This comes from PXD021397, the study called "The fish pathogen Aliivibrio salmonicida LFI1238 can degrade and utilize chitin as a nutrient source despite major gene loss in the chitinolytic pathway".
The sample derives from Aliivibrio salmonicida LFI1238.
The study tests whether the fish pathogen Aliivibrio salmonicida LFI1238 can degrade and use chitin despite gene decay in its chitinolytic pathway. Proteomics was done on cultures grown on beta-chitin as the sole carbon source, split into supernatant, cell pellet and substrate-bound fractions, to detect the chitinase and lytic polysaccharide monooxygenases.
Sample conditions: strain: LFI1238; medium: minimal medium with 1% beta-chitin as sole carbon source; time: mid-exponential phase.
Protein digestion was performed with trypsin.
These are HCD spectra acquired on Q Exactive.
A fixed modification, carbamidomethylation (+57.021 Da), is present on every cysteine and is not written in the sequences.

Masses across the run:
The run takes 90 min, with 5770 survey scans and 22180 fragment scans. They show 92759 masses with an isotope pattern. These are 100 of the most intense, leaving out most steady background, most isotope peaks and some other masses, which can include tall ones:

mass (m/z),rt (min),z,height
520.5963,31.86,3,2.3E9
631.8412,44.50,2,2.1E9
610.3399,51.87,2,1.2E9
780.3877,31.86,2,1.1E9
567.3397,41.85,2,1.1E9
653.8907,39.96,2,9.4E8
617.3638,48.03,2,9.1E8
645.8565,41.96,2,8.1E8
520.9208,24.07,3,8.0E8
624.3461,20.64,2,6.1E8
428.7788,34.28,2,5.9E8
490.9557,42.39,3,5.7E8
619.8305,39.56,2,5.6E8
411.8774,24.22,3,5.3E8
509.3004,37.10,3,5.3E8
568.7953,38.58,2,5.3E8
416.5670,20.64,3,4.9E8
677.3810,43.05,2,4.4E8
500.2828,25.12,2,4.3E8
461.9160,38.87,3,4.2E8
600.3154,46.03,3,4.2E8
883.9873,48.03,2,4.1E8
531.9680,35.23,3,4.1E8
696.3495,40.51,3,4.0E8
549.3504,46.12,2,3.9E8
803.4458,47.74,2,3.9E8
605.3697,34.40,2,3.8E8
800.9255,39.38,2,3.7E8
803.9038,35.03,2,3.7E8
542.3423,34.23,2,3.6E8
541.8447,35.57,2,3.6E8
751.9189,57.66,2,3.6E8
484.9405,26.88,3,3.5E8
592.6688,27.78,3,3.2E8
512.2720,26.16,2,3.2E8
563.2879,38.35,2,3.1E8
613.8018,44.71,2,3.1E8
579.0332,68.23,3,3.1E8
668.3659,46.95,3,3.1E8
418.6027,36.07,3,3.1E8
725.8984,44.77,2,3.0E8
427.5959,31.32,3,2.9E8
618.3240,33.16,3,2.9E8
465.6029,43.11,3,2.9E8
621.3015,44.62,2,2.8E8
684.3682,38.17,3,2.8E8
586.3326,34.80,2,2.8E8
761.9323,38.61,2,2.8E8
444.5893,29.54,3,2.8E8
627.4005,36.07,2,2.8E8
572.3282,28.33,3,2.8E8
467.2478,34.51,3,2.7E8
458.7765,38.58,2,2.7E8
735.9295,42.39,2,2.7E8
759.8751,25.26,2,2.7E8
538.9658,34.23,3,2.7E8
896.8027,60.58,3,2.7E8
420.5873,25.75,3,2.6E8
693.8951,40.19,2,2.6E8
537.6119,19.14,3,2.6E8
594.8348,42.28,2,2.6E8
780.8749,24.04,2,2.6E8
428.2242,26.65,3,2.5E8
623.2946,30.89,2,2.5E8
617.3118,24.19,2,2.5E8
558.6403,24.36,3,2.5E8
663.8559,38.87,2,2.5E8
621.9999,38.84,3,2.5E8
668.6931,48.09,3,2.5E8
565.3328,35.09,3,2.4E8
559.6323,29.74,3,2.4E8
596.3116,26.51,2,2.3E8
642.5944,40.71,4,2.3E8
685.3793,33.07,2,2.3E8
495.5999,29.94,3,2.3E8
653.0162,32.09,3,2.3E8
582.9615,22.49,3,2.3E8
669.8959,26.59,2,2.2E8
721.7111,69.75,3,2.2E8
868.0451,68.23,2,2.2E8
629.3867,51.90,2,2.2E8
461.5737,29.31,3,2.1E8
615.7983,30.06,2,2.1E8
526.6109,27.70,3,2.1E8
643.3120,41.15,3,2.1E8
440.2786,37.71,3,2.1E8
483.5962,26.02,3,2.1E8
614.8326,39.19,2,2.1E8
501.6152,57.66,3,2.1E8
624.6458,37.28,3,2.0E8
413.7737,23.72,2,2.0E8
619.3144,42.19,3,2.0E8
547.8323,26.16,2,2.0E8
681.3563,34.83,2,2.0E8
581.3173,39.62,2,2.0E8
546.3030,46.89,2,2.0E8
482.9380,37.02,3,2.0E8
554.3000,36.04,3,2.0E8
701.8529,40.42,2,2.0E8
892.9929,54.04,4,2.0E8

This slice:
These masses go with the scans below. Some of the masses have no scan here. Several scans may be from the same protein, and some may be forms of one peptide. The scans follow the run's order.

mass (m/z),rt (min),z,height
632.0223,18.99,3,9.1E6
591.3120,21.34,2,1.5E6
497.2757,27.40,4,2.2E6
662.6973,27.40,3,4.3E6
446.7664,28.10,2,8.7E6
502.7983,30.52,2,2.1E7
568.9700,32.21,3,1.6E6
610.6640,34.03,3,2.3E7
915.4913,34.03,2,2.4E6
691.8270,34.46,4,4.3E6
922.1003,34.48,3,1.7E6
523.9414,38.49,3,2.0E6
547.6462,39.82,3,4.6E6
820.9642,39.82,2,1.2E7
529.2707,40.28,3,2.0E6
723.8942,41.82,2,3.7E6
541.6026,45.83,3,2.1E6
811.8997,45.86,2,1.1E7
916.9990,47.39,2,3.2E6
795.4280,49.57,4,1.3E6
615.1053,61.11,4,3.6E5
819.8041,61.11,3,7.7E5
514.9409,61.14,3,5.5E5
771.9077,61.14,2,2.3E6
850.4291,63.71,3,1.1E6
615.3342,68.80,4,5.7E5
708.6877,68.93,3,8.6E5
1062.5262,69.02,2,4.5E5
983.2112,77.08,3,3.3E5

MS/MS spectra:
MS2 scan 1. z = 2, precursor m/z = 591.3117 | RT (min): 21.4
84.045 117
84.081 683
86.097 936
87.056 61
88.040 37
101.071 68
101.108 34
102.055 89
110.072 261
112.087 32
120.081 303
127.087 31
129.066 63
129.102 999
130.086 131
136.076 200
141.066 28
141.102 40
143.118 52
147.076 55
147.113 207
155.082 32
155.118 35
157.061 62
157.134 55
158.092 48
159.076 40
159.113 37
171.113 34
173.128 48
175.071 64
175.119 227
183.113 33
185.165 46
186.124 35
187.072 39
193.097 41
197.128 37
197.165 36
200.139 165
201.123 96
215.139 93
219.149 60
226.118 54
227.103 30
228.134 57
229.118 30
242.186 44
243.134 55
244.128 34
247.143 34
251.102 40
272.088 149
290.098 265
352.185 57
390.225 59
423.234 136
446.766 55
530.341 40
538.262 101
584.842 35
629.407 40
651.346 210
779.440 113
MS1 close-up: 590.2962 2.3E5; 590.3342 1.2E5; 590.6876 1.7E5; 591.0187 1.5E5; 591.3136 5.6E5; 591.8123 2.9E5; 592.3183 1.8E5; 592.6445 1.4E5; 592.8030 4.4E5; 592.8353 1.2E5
Peptide matches: {"SSDLKIDTFR": "near certain"}
Protein: Peptide chain release factor 1 (prfA, B6EHH5)
Peak assignments:
175.12 y1
423.23 y3
538.26 y4
651.35 y5
779.44 y6
390.23 y6 2+
446.77 y7 2+
175.07 b2
290.10 b3
158.09 y1-NH3
157.06 b2-H2O
272.09 b3-H2O
147.08 a2
84.08 Imm-K-NH3
86.10 Imm-L/I
88.04 Imm-D
101.11 Imm-K
112.09 Imm-R-NH3
120.08 Imm-F

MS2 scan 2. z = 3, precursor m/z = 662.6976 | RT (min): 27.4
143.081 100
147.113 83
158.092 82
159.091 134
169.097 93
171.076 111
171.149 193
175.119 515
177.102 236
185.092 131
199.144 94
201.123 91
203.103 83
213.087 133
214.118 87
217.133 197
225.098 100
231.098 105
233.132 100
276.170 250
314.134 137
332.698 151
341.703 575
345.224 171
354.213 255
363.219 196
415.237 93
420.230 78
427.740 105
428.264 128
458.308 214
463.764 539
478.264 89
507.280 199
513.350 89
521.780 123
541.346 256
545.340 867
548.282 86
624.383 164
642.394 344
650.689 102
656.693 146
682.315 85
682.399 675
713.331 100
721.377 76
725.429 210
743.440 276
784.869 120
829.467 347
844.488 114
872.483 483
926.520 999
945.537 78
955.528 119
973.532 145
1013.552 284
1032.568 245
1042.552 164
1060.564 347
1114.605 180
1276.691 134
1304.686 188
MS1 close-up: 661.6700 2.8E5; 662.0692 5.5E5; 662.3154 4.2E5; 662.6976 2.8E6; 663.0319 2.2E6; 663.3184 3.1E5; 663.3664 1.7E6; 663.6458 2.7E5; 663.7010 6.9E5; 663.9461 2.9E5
Peptide matches: {"RAISLTTETSPFHSIAVR": "near certain"}
Protein: N-acetylglucosamine repressor (nagC, B6EHL4)
Peak assignments:
175.12 y1
345.22 y3
458.31 y4
545.34 y5
682.40 y6
341.70 y6 2+
829.47 y7
415.24 y7 2+
926.52 y8
463.76 y8 2+
1013.55 y9
507.28 y9 2+
1114.61 y10
428.26 b4
541.35 b5
642.39 b6
743.44 b7
872.48 b8
973.53 b9
1060.56 b10
1304.69 b12
721.38 b13 2+
158.09 y1-NH3
332.70 y6-H2O 2+
624.38 b6-H2O
725.43 b7-H2O
363.22 b7-H2O 2+
427.74 b8-H2O 2+
955.53 b9-H2O
478.26 b9-H2O 2+
1042.55 b10-H2O
521.78 b10-H2O 2+
513.35 a5
844.49 a8
945.54 a9
1032.57 a10
1276.69 a12
656.69 parent-H2O 3+
185.09 int. SP
201.12 int. IS
203.10 int. TT
213.09 int. TE-H2O
225.10 int. HS
231.10 int. TE

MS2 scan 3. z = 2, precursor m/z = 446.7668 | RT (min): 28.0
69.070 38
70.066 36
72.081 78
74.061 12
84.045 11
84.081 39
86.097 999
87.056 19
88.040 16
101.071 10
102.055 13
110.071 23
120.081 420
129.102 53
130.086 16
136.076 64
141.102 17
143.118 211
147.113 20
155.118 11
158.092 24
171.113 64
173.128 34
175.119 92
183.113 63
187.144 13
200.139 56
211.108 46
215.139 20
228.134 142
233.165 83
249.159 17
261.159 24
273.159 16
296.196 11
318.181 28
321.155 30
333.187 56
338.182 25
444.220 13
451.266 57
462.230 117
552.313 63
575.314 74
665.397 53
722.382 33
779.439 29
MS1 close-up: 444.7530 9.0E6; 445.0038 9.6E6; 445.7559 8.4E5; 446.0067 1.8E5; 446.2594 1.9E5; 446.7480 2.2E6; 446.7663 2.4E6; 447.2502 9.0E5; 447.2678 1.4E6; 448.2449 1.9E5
Peptide matches: {"INLTIYR": "near certain"}
Protein: Peptide chain release factor 1 (prfA, B6EHH5)
Peak assignments:
175.12 y1
338.18 y2
451.27 y3
552.31 y4
665.40 y5
779.44 y6
228.13 b2
158.09 y1-NH3
321.16 y2-NH3
211.11 b2-NH3
200.14 a2
187.14 int. LT-CO
215.14 int. LT
74.06 Imm-T
86.10 Imm-L/I
87.06 Imm-N
136.08 Imm-Y

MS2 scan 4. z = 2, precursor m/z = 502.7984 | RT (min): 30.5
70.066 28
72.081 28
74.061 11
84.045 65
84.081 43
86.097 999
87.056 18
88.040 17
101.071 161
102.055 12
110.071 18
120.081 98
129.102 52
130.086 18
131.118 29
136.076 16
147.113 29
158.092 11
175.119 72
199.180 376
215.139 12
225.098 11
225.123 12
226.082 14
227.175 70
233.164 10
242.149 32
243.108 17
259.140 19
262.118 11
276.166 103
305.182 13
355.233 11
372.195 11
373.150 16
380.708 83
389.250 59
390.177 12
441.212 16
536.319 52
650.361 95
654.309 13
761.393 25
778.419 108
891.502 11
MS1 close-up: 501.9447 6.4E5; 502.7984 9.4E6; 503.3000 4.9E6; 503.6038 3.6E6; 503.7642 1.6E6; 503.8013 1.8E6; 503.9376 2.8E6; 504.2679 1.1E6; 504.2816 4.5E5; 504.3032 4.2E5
Peptide matches: {"LLQNFITR": "near certain"}
Protein: N-acetylglucosamine repressor (nagC, B6EHL4)
Peak assignments:
175.12 y1
276.17 y2
389.25 y3
536.32 y4
650.36 y5
778.42 y6
891.50 y7
227.18 b2
355.23 b3
158.09 y1-NH3
259.14 y2-NH3
761.39 y6-NH3
380.71 y6-H2O 2+
199.18 a2
215.14 int. IT
242.15 int. LQ
243.11 int. QN
262.12 int. NF
390.18 int. QNF
74.06 Imm-T
84.05 Imm-Q-NH3
86.10 Imm-L/I
87.06 Imm-N
101.07 Imm-Q
120.08 Imm-F

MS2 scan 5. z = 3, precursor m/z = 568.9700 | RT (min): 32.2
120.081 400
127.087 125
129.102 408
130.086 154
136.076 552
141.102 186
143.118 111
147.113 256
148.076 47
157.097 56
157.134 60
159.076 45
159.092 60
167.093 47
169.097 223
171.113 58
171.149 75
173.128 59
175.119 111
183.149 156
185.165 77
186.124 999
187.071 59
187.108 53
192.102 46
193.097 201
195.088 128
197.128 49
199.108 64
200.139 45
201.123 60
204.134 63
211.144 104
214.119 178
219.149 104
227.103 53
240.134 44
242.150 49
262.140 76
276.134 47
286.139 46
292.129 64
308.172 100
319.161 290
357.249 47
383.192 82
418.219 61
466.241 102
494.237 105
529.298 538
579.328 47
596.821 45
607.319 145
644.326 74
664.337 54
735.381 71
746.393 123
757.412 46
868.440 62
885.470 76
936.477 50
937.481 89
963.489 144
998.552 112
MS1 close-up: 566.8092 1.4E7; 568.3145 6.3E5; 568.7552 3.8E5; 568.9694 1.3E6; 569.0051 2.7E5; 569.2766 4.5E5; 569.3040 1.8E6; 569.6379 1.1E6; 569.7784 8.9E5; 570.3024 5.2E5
Peptide matches: {"NVGEIGHIQIDPIGDK": "near certain"}
Protein: N-acetylglucosamine repressor (nagC, B6EHL4)
Peak assignments:
147.11 y1
262.14 y2
319.16 y3
529.30 y5
644.33 y6
757.41 y7
885.47 y8
998.55 y9
596.82 y11 2+
746.39 y14 2+
214.12 b2
129.10 y1-H2O
130.09 y1-NH3
868.44 y8-NH3
186.12 a2
286.14 int. VGE
308.17 int. IGH
383.19 int. DPIG

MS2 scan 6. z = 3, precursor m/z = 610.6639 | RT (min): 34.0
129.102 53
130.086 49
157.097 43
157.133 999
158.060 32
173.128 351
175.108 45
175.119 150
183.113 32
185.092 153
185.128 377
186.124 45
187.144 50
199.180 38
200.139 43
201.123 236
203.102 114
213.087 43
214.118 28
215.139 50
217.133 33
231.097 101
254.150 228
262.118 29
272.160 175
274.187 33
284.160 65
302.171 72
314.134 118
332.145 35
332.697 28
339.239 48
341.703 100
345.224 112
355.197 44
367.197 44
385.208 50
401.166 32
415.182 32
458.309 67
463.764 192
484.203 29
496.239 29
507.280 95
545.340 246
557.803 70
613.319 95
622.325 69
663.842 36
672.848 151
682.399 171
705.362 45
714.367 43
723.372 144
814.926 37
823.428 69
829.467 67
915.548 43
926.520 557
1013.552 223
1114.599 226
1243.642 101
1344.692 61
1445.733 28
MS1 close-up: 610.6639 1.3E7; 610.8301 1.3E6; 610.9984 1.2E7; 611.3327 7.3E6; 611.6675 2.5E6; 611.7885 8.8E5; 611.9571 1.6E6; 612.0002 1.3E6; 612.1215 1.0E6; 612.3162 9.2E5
Against scan 2, the neutral mass is about 156.10 Da lighter. The peaks in common include that scan's y6, y6 2+, y7, y8, y8 2+, y9, y9 2+ and y10. Moved by the same mass: that scan's b4 to 272.16 (b3 here).
Peptide matches: {"AISLTTETSPFHSIAVR": "near certain"}
Protein: N-acetylglucosamine repressor (nagC, B6EHL4)
Peak assignments:
175.12 y1
274.19 y2
345.22 y3
458.31 y4
545.34 y5
682.40 y6
341.70 y6 2+
829.47 y7
926.52 y8
463.76 y8 2+
1013.55 y9
507.28 y9 2+
1114.60 y10
557.80 y10 2+
1243.64 y11
622.33 y11 2+
1344.69 y12
672.85 y12 2+
1445.73 y13
723.37 y13 2+
823.43 y15 2+
185.13 b2
272.16 b3
332.70 y6-H2O 2+
613.32 y11-H2O 2+
663.84 y12-H2O 2+
714.37 y13-H2O 2+
254.15 b3-H2O
157.13 a2
157.10 int. SP-CO
173.13 int. IS-CO
175.11 int. TT-CO
183.11 int. IS-H2O
185.09 int. SP
187.14 int. LT-CO
201.12 int. IS
203.10 int. TT
213.09 int. TE-H2O
215.14 int. LT
231.10 int. TE
284.16 int. SLT-H2O
302.17 int. SLT
314.13 int. TTE-H2O
332.15 int. TTE
415.18 int. ETSP

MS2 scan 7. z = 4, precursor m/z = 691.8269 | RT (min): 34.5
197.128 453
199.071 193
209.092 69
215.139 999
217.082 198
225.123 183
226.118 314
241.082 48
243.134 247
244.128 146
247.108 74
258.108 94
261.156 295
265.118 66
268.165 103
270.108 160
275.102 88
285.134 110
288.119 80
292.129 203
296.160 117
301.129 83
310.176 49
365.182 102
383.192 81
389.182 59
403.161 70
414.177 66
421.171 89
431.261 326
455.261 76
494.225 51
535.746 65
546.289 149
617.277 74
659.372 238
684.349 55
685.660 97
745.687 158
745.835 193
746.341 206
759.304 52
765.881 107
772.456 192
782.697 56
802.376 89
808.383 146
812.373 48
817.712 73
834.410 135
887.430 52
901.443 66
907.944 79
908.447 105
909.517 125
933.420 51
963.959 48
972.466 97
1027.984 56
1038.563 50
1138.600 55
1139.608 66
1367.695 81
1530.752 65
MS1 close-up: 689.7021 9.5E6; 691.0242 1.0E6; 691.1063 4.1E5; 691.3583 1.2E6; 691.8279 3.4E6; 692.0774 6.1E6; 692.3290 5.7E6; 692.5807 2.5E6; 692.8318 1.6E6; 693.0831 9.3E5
Peptide matches: {"ELASEYQEFHYSNQEHLLDGLNK": "near certain"}
Protein: N-acetylglucosamine repressor (nagC, B6EHL4)
Peak assignments:
261.16 y2
431.26 y4
546.29 y5
659.37 y6
772.46 y7
909.52 y8
455.26 y8 2+
1038.56 y9
1367.70 y12
684.35 y12 2+
1530.75 y13
765.88 y13 2+
834.41 y14 2+
907.94 y15 2+
972.47 y16 2+
745.69 y18 3+
817.71 y20 3+
243.13 b2
244.13 y2-NH3
963.96 y16-NH3 2+
1027.98 y17-NH3 2+
225.12 b2-H2O
296.16 b3-H2O
383.19 b4-H2O
215.14 a2
199.07 int. SE-H2O
217.08 int. SE
258.11 int. QE
270.11 int. ASE-H2O
285.13 int. FH
288.12 int. ASE
292.13 int. YQ
301.13 int. HY
403.16 int. EYQ-H2O
414.18 int. EFH
421.17 int. EYQ
908.45 y15 2+ isotope

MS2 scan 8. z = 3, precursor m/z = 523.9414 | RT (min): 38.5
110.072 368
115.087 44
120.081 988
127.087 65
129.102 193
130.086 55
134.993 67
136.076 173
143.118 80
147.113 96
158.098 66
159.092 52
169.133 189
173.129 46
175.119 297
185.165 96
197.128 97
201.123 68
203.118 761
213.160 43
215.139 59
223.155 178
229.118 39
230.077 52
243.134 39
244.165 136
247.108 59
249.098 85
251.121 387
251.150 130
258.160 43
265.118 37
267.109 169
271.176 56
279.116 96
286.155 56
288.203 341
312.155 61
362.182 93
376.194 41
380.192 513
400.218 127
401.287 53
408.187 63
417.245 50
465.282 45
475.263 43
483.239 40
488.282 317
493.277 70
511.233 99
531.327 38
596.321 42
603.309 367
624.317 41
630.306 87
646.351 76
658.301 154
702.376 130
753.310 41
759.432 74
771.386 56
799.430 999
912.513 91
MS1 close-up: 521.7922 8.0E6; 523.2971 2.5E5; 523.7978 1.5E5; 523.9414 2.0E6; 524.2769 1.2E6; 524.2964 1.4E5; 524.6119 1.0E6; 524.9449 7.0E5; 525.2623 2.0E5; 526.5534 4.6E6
Peptide matches: {"FMLEHIPVDAELR": "near certain"}
Protein: Ribosomal RNA large subunit methyltransferase G (rlmG, B6EIC1)
Peak assignments:
175.12 y1
288.20 y2
417.25 y3
488.28 y4
603.31 y5
702.38 y6
799.43 y7
400.22 y7 2+
912.51 y8
646.35 y11 2+
279.12 b2
658.30 b5
771.39 b6
271.18 y2-NH3
251.12 a2
630.31 a5
169.13 int. PV-CO
197.13 int. PV
215.14 int. LE-CO
223.16 int. HI-CO
243.13 int. LE
249.10 int. EH-H2O
251.15 int. HI
267.11 int. EH
312.16 int. PVD
362.18 int. LEH-H2O
380.19 int. LEH
493.28 int. LEHI
511.23 int. MLEH
110.07 Imm-H
120.08 Imm-F

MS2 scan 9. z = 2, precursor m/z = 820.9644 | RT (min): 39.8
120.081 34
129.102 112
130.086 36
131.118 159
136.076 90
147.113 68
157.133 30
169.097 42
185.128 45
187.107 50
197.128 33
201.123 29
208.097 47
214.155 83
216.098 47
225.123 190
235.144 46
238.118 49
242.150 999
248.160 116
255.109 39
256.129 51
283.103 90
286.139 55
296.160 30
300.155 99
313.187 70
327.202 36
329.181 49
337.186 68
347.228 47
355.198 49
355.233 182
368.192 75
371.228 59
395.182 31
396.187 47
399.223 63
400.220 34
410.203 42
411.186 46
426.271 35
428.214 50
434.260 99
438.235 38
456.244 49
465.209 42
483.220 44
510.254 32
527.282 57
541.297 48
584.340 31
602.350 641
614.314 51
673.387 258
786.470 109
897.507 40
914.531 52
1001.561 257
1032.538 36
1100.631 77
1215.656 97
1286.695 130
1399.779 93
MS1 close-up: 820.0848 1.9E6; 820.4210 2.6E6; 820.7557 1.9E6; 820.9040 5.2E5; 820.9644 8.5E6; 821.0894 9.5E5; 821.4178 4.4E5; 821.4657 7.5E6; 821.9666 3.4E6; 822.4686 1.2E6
Peptide matches: {"IQIADVSQLAPASVTK": "near certain"}
Protein: N-acetylglucosamine repressor (nagC, B6EHL4)
Peak assignments:
147.11 y1
248.16 y2
347.23 y3
434.26 y4
602.35 y6
673.39 y7
786.47 y8
914.53 y9
1001.56 y10
1100.63 y11
1215.66 y12
1286.70 y13
1399.78 y14
242.15 b2
355.23 b3
426.27 b4
541.30 b5
129.10 y1-H2O
130.09 y1-NH3
584.34 y6-H2O
897.51 y9-NH3
225.12 b2-NH3
214.16 a2
157.13 int. IA-CO
169.10 int. AP
185.13 int. IA
187.11 int. VS
201.12 int. VT
216.10 int. SQ
238.12 int. PAS-H2O
256.13 int. PAS
286.14 int. ADV
300.16 int. IAD
313.19 int. QIA
329.18 int. SQL
355.20 int. PASV
399.22 int. IADV
400.22 int. SQLA
428.21 int. QIAD
456.24 int. PASVT

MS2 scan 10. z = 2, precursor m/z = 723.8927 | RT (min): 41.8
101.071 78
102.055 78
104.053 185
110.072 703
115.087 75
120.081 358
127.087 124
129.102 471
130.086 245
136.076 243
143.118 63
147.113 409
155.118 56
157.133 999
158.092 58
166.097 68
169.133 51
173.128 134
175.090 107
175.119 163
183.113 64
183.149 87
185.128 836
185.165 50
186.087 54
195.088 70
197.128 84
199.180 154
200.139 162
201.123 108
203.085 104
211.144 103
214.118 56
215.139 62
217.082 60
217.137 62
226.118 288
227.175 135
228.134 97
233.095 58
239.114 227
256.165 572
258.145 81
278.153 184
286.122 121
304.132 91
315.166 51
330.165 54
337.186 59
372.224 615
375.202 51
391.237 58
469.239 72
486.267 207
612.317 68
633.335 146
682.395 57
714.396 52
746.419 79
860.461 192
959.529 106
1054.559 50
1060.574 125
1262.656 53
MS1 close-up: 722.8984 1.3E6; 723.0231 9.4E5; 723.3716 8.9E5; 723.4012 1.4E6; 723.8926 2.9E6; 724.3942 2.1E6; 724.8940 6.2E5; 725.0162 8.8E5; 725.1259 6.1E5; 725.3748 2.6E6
Peptide matches: {"AIAMTVNLFNPQK": "near certain"}
Protein: N-acetylglucosamine repressor (nagC, B6EHL4)
Peak assignments:
147.11 y1
372.22 y3
486.27 y4
633.34 y5
746.42 y6
860.46 y7
959.53 y8
1060.57 y9
1262.66 y11
185.13 b2
256.17 b3
129.10 y1-H2O
130.09 y1-NH3
258.15 y2-NH3
469.24 y4-NH3
157.13 a2
173.13 int. TV-CO
175.09 int. AM-CO
183.11 int. TV-H2O
200.14 int. NL-CO
201.12 int. TV
203.09 int. AM
214.12 int. VN
226.12 int. PQ
228.13 int. NL
233.10 int. MT
286.12 int. AMT-H2O
304.13 int. AMT
315.17 int. TVN
375.20 int. NLF
101.07 Imm-Q
104.05 Imm-M
120.08 Imm-F

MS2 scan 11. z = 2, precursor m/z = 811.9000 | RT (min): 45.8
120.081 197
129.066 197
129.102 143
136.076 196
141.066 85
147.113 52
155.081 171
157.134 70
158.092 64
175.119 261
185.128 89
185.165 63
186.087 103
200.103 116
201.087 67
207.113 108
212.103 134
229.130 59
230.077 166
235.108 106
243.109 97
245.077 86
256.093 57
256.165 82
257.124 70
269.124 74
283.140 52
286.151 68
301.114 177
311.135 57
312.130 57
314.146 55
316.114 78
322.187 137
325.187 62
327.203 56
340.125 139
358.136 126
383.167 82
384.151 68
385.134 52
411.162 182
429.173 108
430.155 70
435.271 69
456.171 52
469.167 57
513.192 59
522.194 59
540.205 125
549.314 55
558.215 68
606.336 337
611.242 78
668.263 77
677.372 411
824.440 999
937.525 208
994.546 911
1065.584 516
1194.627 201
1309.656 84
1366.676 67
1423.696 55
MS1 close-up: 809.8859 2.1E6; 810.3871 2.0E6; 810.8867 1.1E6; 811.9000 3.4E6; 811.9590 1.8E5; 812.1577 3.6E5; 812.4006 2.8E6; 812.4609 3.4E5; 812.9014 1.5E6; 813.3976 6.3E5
Peptide matches: {"AGAGGDEAGIFAGNLFR": "near certain"}
Protein: Peptide chain release factor 1 (prfA, B6EHH5)
Peak assignments:
175.12 y1
322.19 y2
435.27 y3
549.31 y4
606.34 y5
677.37 y6
824.44 y7
937.53 y8
994.55 y9
1065.58 y10
1194.63 y11
1309.66 y12
1366.68 y13
1423.70 y14
129.07 b2
200.10 b3
257.12 b4
314.15 b5
429.17 b6
558.22 b7
158.09 y1-NH3
411.16 b6-H2O
540.21 b7-H2O
611.24 b8-H2O
668.26 b9-H2O
229.13 a4
286.15 a5
186.09 int. GAG
201.09 int. EA
230.08 int. GGD
243.11 int. AGN
245.08 int. DE
301.11 int. AGGD
316.11 int. DEA
120.08 Imm-F

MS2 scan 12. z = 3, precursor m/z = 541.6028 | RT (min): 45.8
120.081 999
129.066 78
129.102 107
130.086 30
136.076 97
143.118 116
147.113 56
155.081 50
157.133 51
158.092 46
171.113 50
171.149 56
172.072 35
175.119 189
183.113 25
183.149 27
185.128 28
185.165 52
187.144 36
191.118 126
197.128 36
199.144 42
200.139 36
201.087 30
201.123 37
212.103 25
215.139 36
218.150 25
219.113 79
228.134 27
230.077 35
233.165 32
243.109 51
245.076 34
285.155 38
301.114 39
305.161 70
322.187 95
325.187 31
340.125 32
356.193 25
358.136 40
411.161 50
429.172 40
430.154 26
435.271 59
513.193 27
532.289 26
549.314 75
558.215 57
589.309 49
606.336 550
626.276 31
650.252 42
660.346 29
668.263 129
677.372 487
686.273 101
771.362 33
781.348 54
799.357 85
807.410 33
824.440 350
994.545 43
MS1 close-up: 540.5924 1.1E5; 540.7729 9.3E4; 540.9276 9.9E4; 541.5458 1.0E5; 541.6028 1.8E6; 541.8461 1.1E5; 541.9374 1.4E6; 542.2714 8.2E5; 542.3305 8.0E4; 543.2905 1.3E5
Same neutral mass as scan 11, in a different charge state and at about the same time. Shared peaks include scan 11's y1, y2, y3, y4, y5, y6, y7 and y9.
Peptide matches: {"AGAGGDEAGIFAGNLFR": "near certain"}
Protein: Peptide chain release factor 1 (prfA, B6EHH5)
Peak assignments:
175.12 y1
322.19 y2
435.27 y3
549.31 y4
606.34 y5
677.37 y6
824.44 y7
994.55 y9
129.07 b2
429.17 b6
558.22 b7
686.27 b9
799.36 b10
158.09 y1-NH3
305.16 y2-NH3
532.29 y4-NH3
589.31 y5-NH3
660.35 y6-NH3
807.41 y7-NH3
411.16 b6-H2O
668.26 b9-H2O
781.35 b10-H2O
771.36 a10
143.12 int. GI-CO
171.11 int. GI
172.07 int. GN
191.12 int. FA-CO
200.14 int. NL-CO
201.09 int. EA
219.11 int. FA
228.13 int. NL
230.08 int. GGD
243.11 int. AGN
245.08 int. DE
285.16 int. GNL
301.11 int. AGGD
356.19 int. AGNL
120.08 Imm-F

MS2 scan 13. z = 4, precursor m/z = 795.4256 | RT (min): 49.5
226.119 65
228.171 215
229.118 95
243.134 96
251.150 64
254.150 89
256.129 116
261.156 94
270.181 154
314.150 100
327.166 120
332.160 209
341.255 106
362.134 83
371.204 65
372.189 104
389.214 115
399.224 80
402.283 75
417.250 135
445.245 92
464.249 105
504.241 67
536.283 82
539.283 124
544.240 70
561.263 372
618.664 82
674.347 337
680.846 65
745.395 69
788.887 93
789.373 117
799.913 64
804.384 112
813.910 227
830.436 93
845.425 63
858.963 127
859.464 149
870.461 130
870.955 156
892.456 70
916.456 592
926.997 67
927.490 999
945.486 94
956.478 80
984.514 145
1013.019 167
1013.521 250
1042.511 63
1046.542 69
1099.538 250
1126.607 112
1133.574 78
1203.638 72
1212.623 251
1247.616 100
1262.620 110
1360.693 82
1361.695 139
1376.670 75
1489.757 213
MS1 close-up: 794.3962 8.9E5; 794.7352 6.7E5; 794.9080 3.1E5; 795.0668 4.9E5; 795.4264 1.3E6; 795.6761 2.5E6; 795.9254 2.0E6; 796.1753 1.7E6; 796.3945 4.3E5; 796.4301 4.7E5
Peptide matches: {"VKLETLVERYEEVQHLLGDPGVIGDQNK": "near certain"}
Protein: Peptide chain release factor 1 (prfA, B6EHH5)
Peak assignments:
261.16 y2
389.21 y3
504.24 y4
561.26 y5
674.35 y6
830.44 y8
927.49 y9
464.25 y9 2+
1042.51 y10
1099.54 y11
1212.62 y12
984.51 y26 3+
228.17 b2
341.26 b3
745.40 b12 2+
858.96 b14 2+
618.66 b15 3+
1126.61 b19 2+
1203.64 b21 2+
371.20 y3-H2O
372.19 y3-NH3
544.24 y5-NH3
229.12 int. VE
243.13 int. LE
251.15 int. HL
254.15 int. PGV
270.18 int. GVI
399.22 int. LLGD
539.28 int. PGVIGD
859.46 b14 2+ isotope

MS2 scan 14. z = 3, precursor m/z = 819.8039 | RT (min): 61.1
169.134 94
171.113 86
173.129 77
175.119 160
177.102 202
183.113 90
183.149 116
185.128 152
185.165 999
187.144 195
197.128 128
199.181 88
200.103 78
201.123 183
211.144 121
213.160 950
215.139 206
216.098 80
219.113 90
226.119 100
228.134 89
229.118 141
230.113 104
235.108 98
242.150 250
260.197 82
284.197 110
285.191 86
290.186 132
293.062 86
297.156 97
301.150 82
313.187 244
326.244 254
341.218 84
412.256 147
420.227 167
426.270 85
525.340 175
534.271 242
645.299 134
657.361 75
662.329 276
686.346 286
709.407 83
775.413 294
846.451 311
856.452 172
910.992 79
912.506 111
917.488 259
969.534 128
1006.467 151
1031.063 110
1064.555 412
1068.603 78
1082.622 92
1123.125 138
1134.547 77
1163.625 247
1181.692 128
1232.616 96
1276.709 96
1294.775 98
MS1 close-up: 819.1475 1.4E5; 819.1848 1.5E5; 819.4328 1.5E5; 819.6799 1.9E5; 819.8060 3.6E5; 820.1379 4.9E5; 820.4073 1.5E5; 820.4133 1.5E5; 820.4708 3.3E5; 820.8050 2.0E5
Peptide matches: {"IVIAGAITQADKIVFAAIQNCIK": "near certain"}
Protein: N-acetylglucosamine repressor (nagC, B6EHL4)
Peak assignments:
260.20 y2
420.23 y3
534.27 y4
662.33 y5
775.41 y6
846.45 y7
917.49 y8
1064.56 y9
1163.63 y10
1276.71 y11
1031.06 y19 2+
1123.13 y21 2+
213.16 b2
326.24 b3
525.34 b6
1181.69 b12
1294.78 b13
645.30 y5-NH3
185.17 a2
185.13 int. IA
200.10 int. QA
219.11 int. FA
230.11 int. TQ
242.15 int. IQ
284.20 int. VIA
301.15 int. TQA
313.19 int. AIQ
341.22 int. VIAG
Probably co-isolated: TIIDELRDFELSGIGLPADQQK/3 at m/z 820.10, with b2 215.14, y6 686.35, y8 856.45, y9 969.53, b10 1232.62

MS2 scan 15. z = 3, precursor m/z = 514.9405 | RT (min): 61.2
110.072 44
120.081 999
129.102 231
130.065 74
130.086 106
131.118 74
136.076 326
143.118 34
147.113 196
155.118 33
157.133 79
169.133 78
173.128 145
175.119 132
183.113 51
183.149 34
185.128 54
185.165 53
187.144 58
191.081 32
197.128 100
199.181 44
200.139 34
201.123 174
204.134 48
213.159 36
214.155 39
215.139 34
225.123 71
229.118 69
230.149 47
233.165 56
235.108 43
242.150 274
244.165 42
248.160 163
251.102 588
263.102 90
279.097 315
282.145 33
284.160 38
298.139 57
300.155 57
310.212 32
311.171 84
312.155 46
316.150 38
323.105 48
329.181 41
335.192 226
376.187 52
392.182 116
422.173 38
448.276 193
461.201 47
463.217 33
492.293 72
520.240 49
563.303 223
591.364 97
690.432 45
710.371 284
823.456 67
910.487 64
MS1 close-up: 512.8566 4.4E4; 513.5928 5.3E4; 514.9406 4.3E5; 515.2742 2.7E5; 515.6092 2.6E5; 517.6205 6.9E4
Peptide matches: {"DYIQLSLFDLSTK": "near certain"}
Protein: N-acetylglucosamine repressor (nagC, B6EHL4)
Peak assignments:
147.11 y1
248.16 y2
335.19 y3
448.28 y4
563.30 y5
710.37 y6
823.46 y7
910.49 y8
279.10 b2
392.18 b3
520.24 b4
129.10 y1-H2O
130.09 y1-NH3
230.15 y2-H2O
251.10 a2
173.13 int. LS-CO
183.11 int. LS-H2O
201.12 int. LS
214.16 int. IQ-CO
229.12 int. DL
235.11 int. FD-CO
242.15 int. IQ
263.10 int. FD
298.14 int. DLS-H2O
311.17 int. QLS-H2O
316.15 int. DLS
329.18 int. QLS
376.19 int. LFD
463.22 int. SLFD
120.08 Imm-F
136.08 Imm-Y

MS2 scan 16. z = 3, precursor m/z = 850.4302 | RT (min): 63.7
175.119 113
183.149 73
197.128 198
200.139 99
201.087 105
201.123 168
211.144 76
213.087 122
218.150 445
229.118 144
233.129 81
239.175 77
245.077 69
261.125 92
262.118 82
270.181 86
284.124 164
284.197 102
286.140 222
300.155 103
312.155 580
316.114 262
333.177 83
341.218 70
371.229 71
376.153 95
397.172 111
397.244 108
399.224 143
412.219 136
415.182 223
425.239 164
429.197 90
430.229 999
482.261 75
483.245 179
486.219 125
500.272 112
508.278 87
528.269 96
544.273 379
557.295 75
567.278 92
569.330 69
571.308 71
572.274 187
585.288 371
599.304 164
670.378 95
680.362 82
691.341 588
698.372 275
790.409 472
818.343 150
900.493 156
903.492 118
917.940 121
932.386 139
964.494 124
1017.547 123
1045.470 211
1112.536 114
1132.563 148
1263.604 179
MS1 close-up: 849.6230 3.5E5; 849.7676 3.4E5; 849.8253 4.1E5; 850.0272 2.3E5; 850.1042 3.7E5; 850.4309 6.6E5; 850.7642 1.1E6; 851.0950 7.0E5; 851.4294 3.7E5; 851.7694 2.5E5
Peptide matches: unassigned

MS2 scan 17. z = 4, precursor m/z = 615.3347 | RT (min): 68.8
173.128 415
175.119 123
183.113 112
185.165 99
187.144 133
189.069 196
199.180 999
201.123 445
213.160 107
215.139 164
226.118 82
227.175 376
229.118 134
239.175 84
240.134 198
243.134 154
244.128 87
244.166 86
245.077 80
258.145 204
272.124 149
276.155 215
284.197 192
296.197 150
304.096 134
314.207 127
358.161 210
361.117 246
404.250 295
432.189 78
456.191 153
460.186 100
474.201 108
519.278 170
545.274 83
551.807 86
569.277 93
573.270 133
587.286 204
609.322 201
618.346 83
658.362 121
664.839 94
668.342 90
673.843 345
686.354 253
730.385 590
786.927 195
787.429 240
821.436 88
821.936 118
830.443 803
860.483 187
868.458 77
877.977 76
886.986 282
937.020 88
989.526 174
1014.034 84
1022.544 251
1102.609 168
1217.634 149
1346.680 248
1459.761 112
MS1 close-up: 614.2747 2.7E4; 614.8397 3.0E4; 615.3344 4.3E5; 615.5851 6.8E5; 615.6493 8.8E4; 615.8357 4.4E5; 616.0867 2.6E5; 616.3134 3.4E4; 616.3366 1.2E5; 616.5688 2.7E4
Peptide matches: {"ILGMGDVLSLIEDLEKNVDKEK": "near certain"}
Protein: Signal recognition particle protein (ffh, B6EGB8)
Peak assignments:
276.16 y2
404.25 y3
519.28 y4
618.35 y5
860.48 y7
989.53 y8
1102.61 y9
551.81 y9 2+
1217.63 y10
609.32 y10 2+
1346.68 y11
673.84 y11 2+
1459.76 y12
730.39 y12 2+
786.93 y13 2+
830.44 y14 2+
886.99 y15 2+
1022.54 y18 2+
227.18 b2
284.20 b3
587.29 b6
686.35 b7
258.15 y2-H2O
664.84 y11-H2O 2+
821.44 y14-H2O 2+
821.94 y14-NH3 2+
877.98 y15-H2O 2+
1014.03 y18-NH3 2+
569.28 b6-H2O
668.34 b7-H2O
868.46 b9-H2O
199.18 a2
658.36 a7
173.13 int. LS-CO
183.11 int. LS-H2O
185.17 int. VL-CO
189.07 int. GM
201.12 int. LS
213.16 int. VL
215.14 int. IE-CO
229.12 int. DL
243.13 int. IE
244.13 int. DK
245.08 int. ED
272.12 int. GDV
296.20 int. LSL-H2O
304.10 int. MGD
314.21 int. LSL
358.16 int. IED
361.12 int. GMGD
787.43 y13 2+ isotope

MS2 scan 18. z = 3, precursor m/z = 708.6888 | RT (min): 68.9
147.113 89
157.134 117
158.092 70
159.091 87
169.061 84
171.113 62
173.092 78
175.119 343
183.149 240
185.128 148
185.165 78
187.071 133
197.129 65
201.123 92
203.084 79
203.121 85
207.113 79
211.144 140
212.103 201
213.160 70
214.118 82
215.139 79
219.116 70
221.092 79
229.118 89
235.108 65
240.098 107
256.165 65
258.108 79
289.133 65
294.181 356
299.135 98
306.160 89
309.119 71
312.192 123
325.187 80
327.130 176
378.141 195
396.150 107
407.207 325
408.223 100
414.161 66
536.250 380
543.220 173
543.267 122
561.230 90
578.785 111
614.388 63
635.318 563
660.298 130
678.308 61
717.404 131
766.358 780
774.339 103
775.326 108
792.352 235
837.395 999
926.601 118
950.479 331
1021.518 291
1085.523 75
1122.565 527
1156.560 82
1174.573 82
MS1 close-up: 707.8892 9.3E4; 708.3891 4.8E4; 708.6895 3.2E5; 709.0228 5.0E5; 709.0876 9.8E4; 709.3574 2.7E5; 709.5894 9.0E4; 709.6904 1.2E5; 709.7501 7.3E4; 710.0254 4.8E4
Peptide matches: {"EGASSFVNPLTALAMVETMR": "near certain"}
Protein: Enoyl reductase (ER) domain-containing protein (VSAL_I1808, B6ENK3)
Peak assignments:
175.12 y1
306.16 y2
407.21 y3
536.25 y4
635.32 y5
766.36 y6
837.40 y7
950.48 y8
1021.52 y9
1122.57 y10
187.07 b2
258.11 b3
678.31 b7
792.35 b8
1174.57 b12
158.09 y1-NH3
289.13 y2-NH3
169.06 b2-H2O
240.10 b3-H2O
327.13 b4-H2O
414.16 b5-H2O
561.23 b6-H2O
660.30 b7-H2O
774.34 b8-H2O
775.33 b8-NH3
1085.52 b11-H2O
1156.56 b12-H2O
157.13 int. AL-CO
173.09 int. TA
183.15 int. PL-CO
185.13 int. AL
197.13 int. LT-H2O
201.12 int. VE-CO
203.08 int. AM
207.11 int. SF-CO
211.14 int. PL
212.10 int. NP
214.12 int. VN
215.14 int. LT
229.12 int. VE
235.11 int. SF
256.17 int. ALA
294.18 int. PLT-H2O
312.19 int. PLT
325.19 int. NPL

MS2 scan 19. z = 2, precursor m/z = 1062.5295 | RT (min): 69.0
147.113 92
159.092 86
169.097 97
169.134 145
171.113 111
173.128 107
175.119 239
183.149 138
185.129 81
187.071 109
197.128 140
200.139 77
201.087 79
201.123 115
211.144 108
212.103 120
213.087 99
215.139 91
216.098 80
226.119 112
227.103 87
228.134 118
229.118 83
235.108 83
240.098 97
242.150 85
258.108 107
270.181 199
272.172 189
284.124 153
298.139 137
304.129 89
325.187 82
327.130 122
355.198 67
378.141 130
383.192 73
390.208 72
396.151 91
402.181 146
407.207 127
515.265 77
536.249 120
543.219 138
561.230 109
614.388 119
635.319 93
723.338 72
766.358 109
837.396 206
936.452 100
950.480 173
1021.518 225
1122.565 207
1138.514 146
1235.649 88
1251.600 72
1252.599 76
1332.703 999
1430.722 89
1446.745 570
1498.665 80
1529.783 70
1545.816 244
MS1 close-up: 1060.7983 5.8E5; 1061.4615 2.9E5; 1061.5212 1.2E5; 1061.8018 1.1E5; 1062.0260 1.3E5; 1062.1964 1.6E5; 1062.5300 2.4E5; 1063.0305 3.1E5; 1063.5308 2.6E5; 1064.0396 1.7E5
The same neutral mass as scan 18, at another charge and at about the same time. Shared peaks include scan 18's y3, y4, y5, y6, y7, y8, y9 and y10.
Peptide matches: {"EGASSFVNPLTALAMVETMR": "near certain"}
Protein: Enoyl reductase (ER) domain-containing protein (VSAL_I1808, B6ENK3)
Peak assignments:
175.12 y1
407.21 y3
536.25 y4
635.32 y5
766.36 y6
837.40 y7
950.48 y8
1021.52 y9
1122.57 y10
1235.65 y11
1332.70 y12
1446.75 y13
1545.82 y14
187.07 b2
258.11 b3
240.10 b3-H2O
327.13 b4-H2O
561.23 b6-H2O
183.15 int. PL-CO
185.13 int. AL
197.13 int. LT-H2O
201.12 int. VE-CO
211.14 int. PL
212.10 int. NP
215.14 int. LT
216.10 int. GAS
229.12 int. VE
235.11 int. SF
325.19 int. NPL

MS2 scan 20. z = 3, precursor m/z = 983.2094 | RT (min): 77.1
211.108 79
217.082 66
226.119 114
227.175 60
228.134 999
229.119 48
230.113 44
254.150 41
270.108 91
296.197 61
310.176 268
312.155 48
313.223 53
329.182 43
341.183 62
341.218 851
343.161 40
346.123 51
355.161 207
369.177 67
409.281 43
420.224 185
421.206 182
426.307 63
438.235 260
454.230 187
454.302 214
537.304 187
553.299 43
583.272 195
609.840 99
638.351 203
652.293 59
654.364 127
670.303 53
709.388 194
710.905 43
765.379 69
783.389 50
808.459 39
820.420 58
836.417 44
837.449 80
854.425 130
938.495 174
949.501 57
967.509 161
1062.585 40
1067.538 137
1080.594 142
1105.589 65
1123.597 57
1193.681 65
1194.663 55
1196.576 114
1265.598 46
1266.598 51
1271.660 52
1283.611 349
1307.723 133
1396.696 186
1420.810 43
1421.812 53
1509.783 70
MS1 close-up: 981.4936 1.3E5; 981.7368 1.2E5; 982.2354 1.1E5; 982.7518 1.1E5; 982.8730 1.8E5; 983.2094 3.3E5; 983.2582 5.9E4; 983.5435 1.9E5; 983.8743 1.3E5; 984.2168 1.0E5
Peptide matches: none found

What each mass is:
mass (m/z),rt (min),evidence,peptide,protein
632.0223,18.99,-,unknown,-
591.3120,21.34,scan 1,SSDLKIDTFR,prfA
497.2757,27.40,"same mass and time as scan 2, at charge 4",RAISLTTETSPFHSIAVR,nagC
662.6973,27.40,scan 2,RAISLTTETSPFHSIAVR,nagC
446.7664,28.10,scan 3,INLTIYR,prfA
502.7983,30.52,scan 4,LLQNFITR,nagC
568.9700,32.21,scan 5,NVGEIGHIQIDPIGDK,nagC
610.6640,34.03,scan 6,AISLTTETSPFHSIAVR,nagC
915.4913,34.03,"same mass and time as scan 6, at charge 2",AISLTTETSPFHSIAVR,nagC
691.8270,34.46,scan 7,ELASEYQEFHYSNQEHLLDGLNK,nagC
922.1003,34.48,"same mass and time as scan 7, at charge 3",ELASEYQEFHYSNQEHLLDGLNK,nagC
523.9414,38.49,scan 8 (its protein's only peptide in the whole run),FMLEHIPVDAELR,rlmG (rests on one peptide)
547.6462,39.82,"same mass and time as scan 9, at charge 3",IQIADVSQLAPASVTK,nagC
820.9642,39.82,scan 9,IQIADVSQLAPASVTK,nagC
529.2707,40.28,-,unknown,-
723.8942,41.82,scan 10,AIAMTVNLFNPQK,nagC
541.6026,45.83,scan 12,AGAGGDEAGIFAGNLFR,prfA
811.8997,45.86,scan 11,AGAGGDEAGIFAGNLFR,prfA
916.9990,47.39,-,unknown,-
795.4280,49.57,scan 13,VKLETLVERYEEVQHLLGDPGVIGDQNK,prfA
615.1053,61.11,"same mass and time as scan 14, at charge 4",IVIAGAITQADKIVFAAIQNCIK,nagC
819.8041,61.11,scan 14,IVIAGAITQADKIVFAAIQNCIK,nagC
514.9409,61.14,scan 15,DYIQLSLFDLSTK,nagC
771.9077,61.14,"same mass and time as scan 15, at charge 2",DYIQLSLFDLSTK,nagC
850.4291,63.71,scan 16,unknown,-
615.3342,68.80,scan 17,ILGMGDVLSLIEDLEKNVDKEK,ffh
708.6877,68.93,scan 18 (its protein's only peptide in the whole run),EGASSFVNPLTALAMVETMR,Enoyl reductase (ER) domain-containing protein (B6ENK3) (rests on one peptide)
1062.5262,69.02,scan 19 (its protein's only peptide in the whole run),EGASSFVNPLTALAMVETMR,Enoyl reductase (ER) domain-containing protein (B6ENK3) (rests on one peptide)
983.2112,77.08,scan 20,unknown,-

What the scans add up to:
- Scans 1, 3, 11, 12 and 13: 4 peptides of Peptide chain release factor 1 (prfA, B6EHH5). These scans cover residues 7-34, 119-135, 221-230 and 324-330 of its 362 residues.
- Scans 2, 4, 5, 6, 7, 9, 10, 14 and 15: 9 peptides of N-acetylglucosamine repressor (nagC, B6EHL4). These scans cover residues 33-48, 72-89, 93-136, 238-253 and 323-358 of its 404 residues.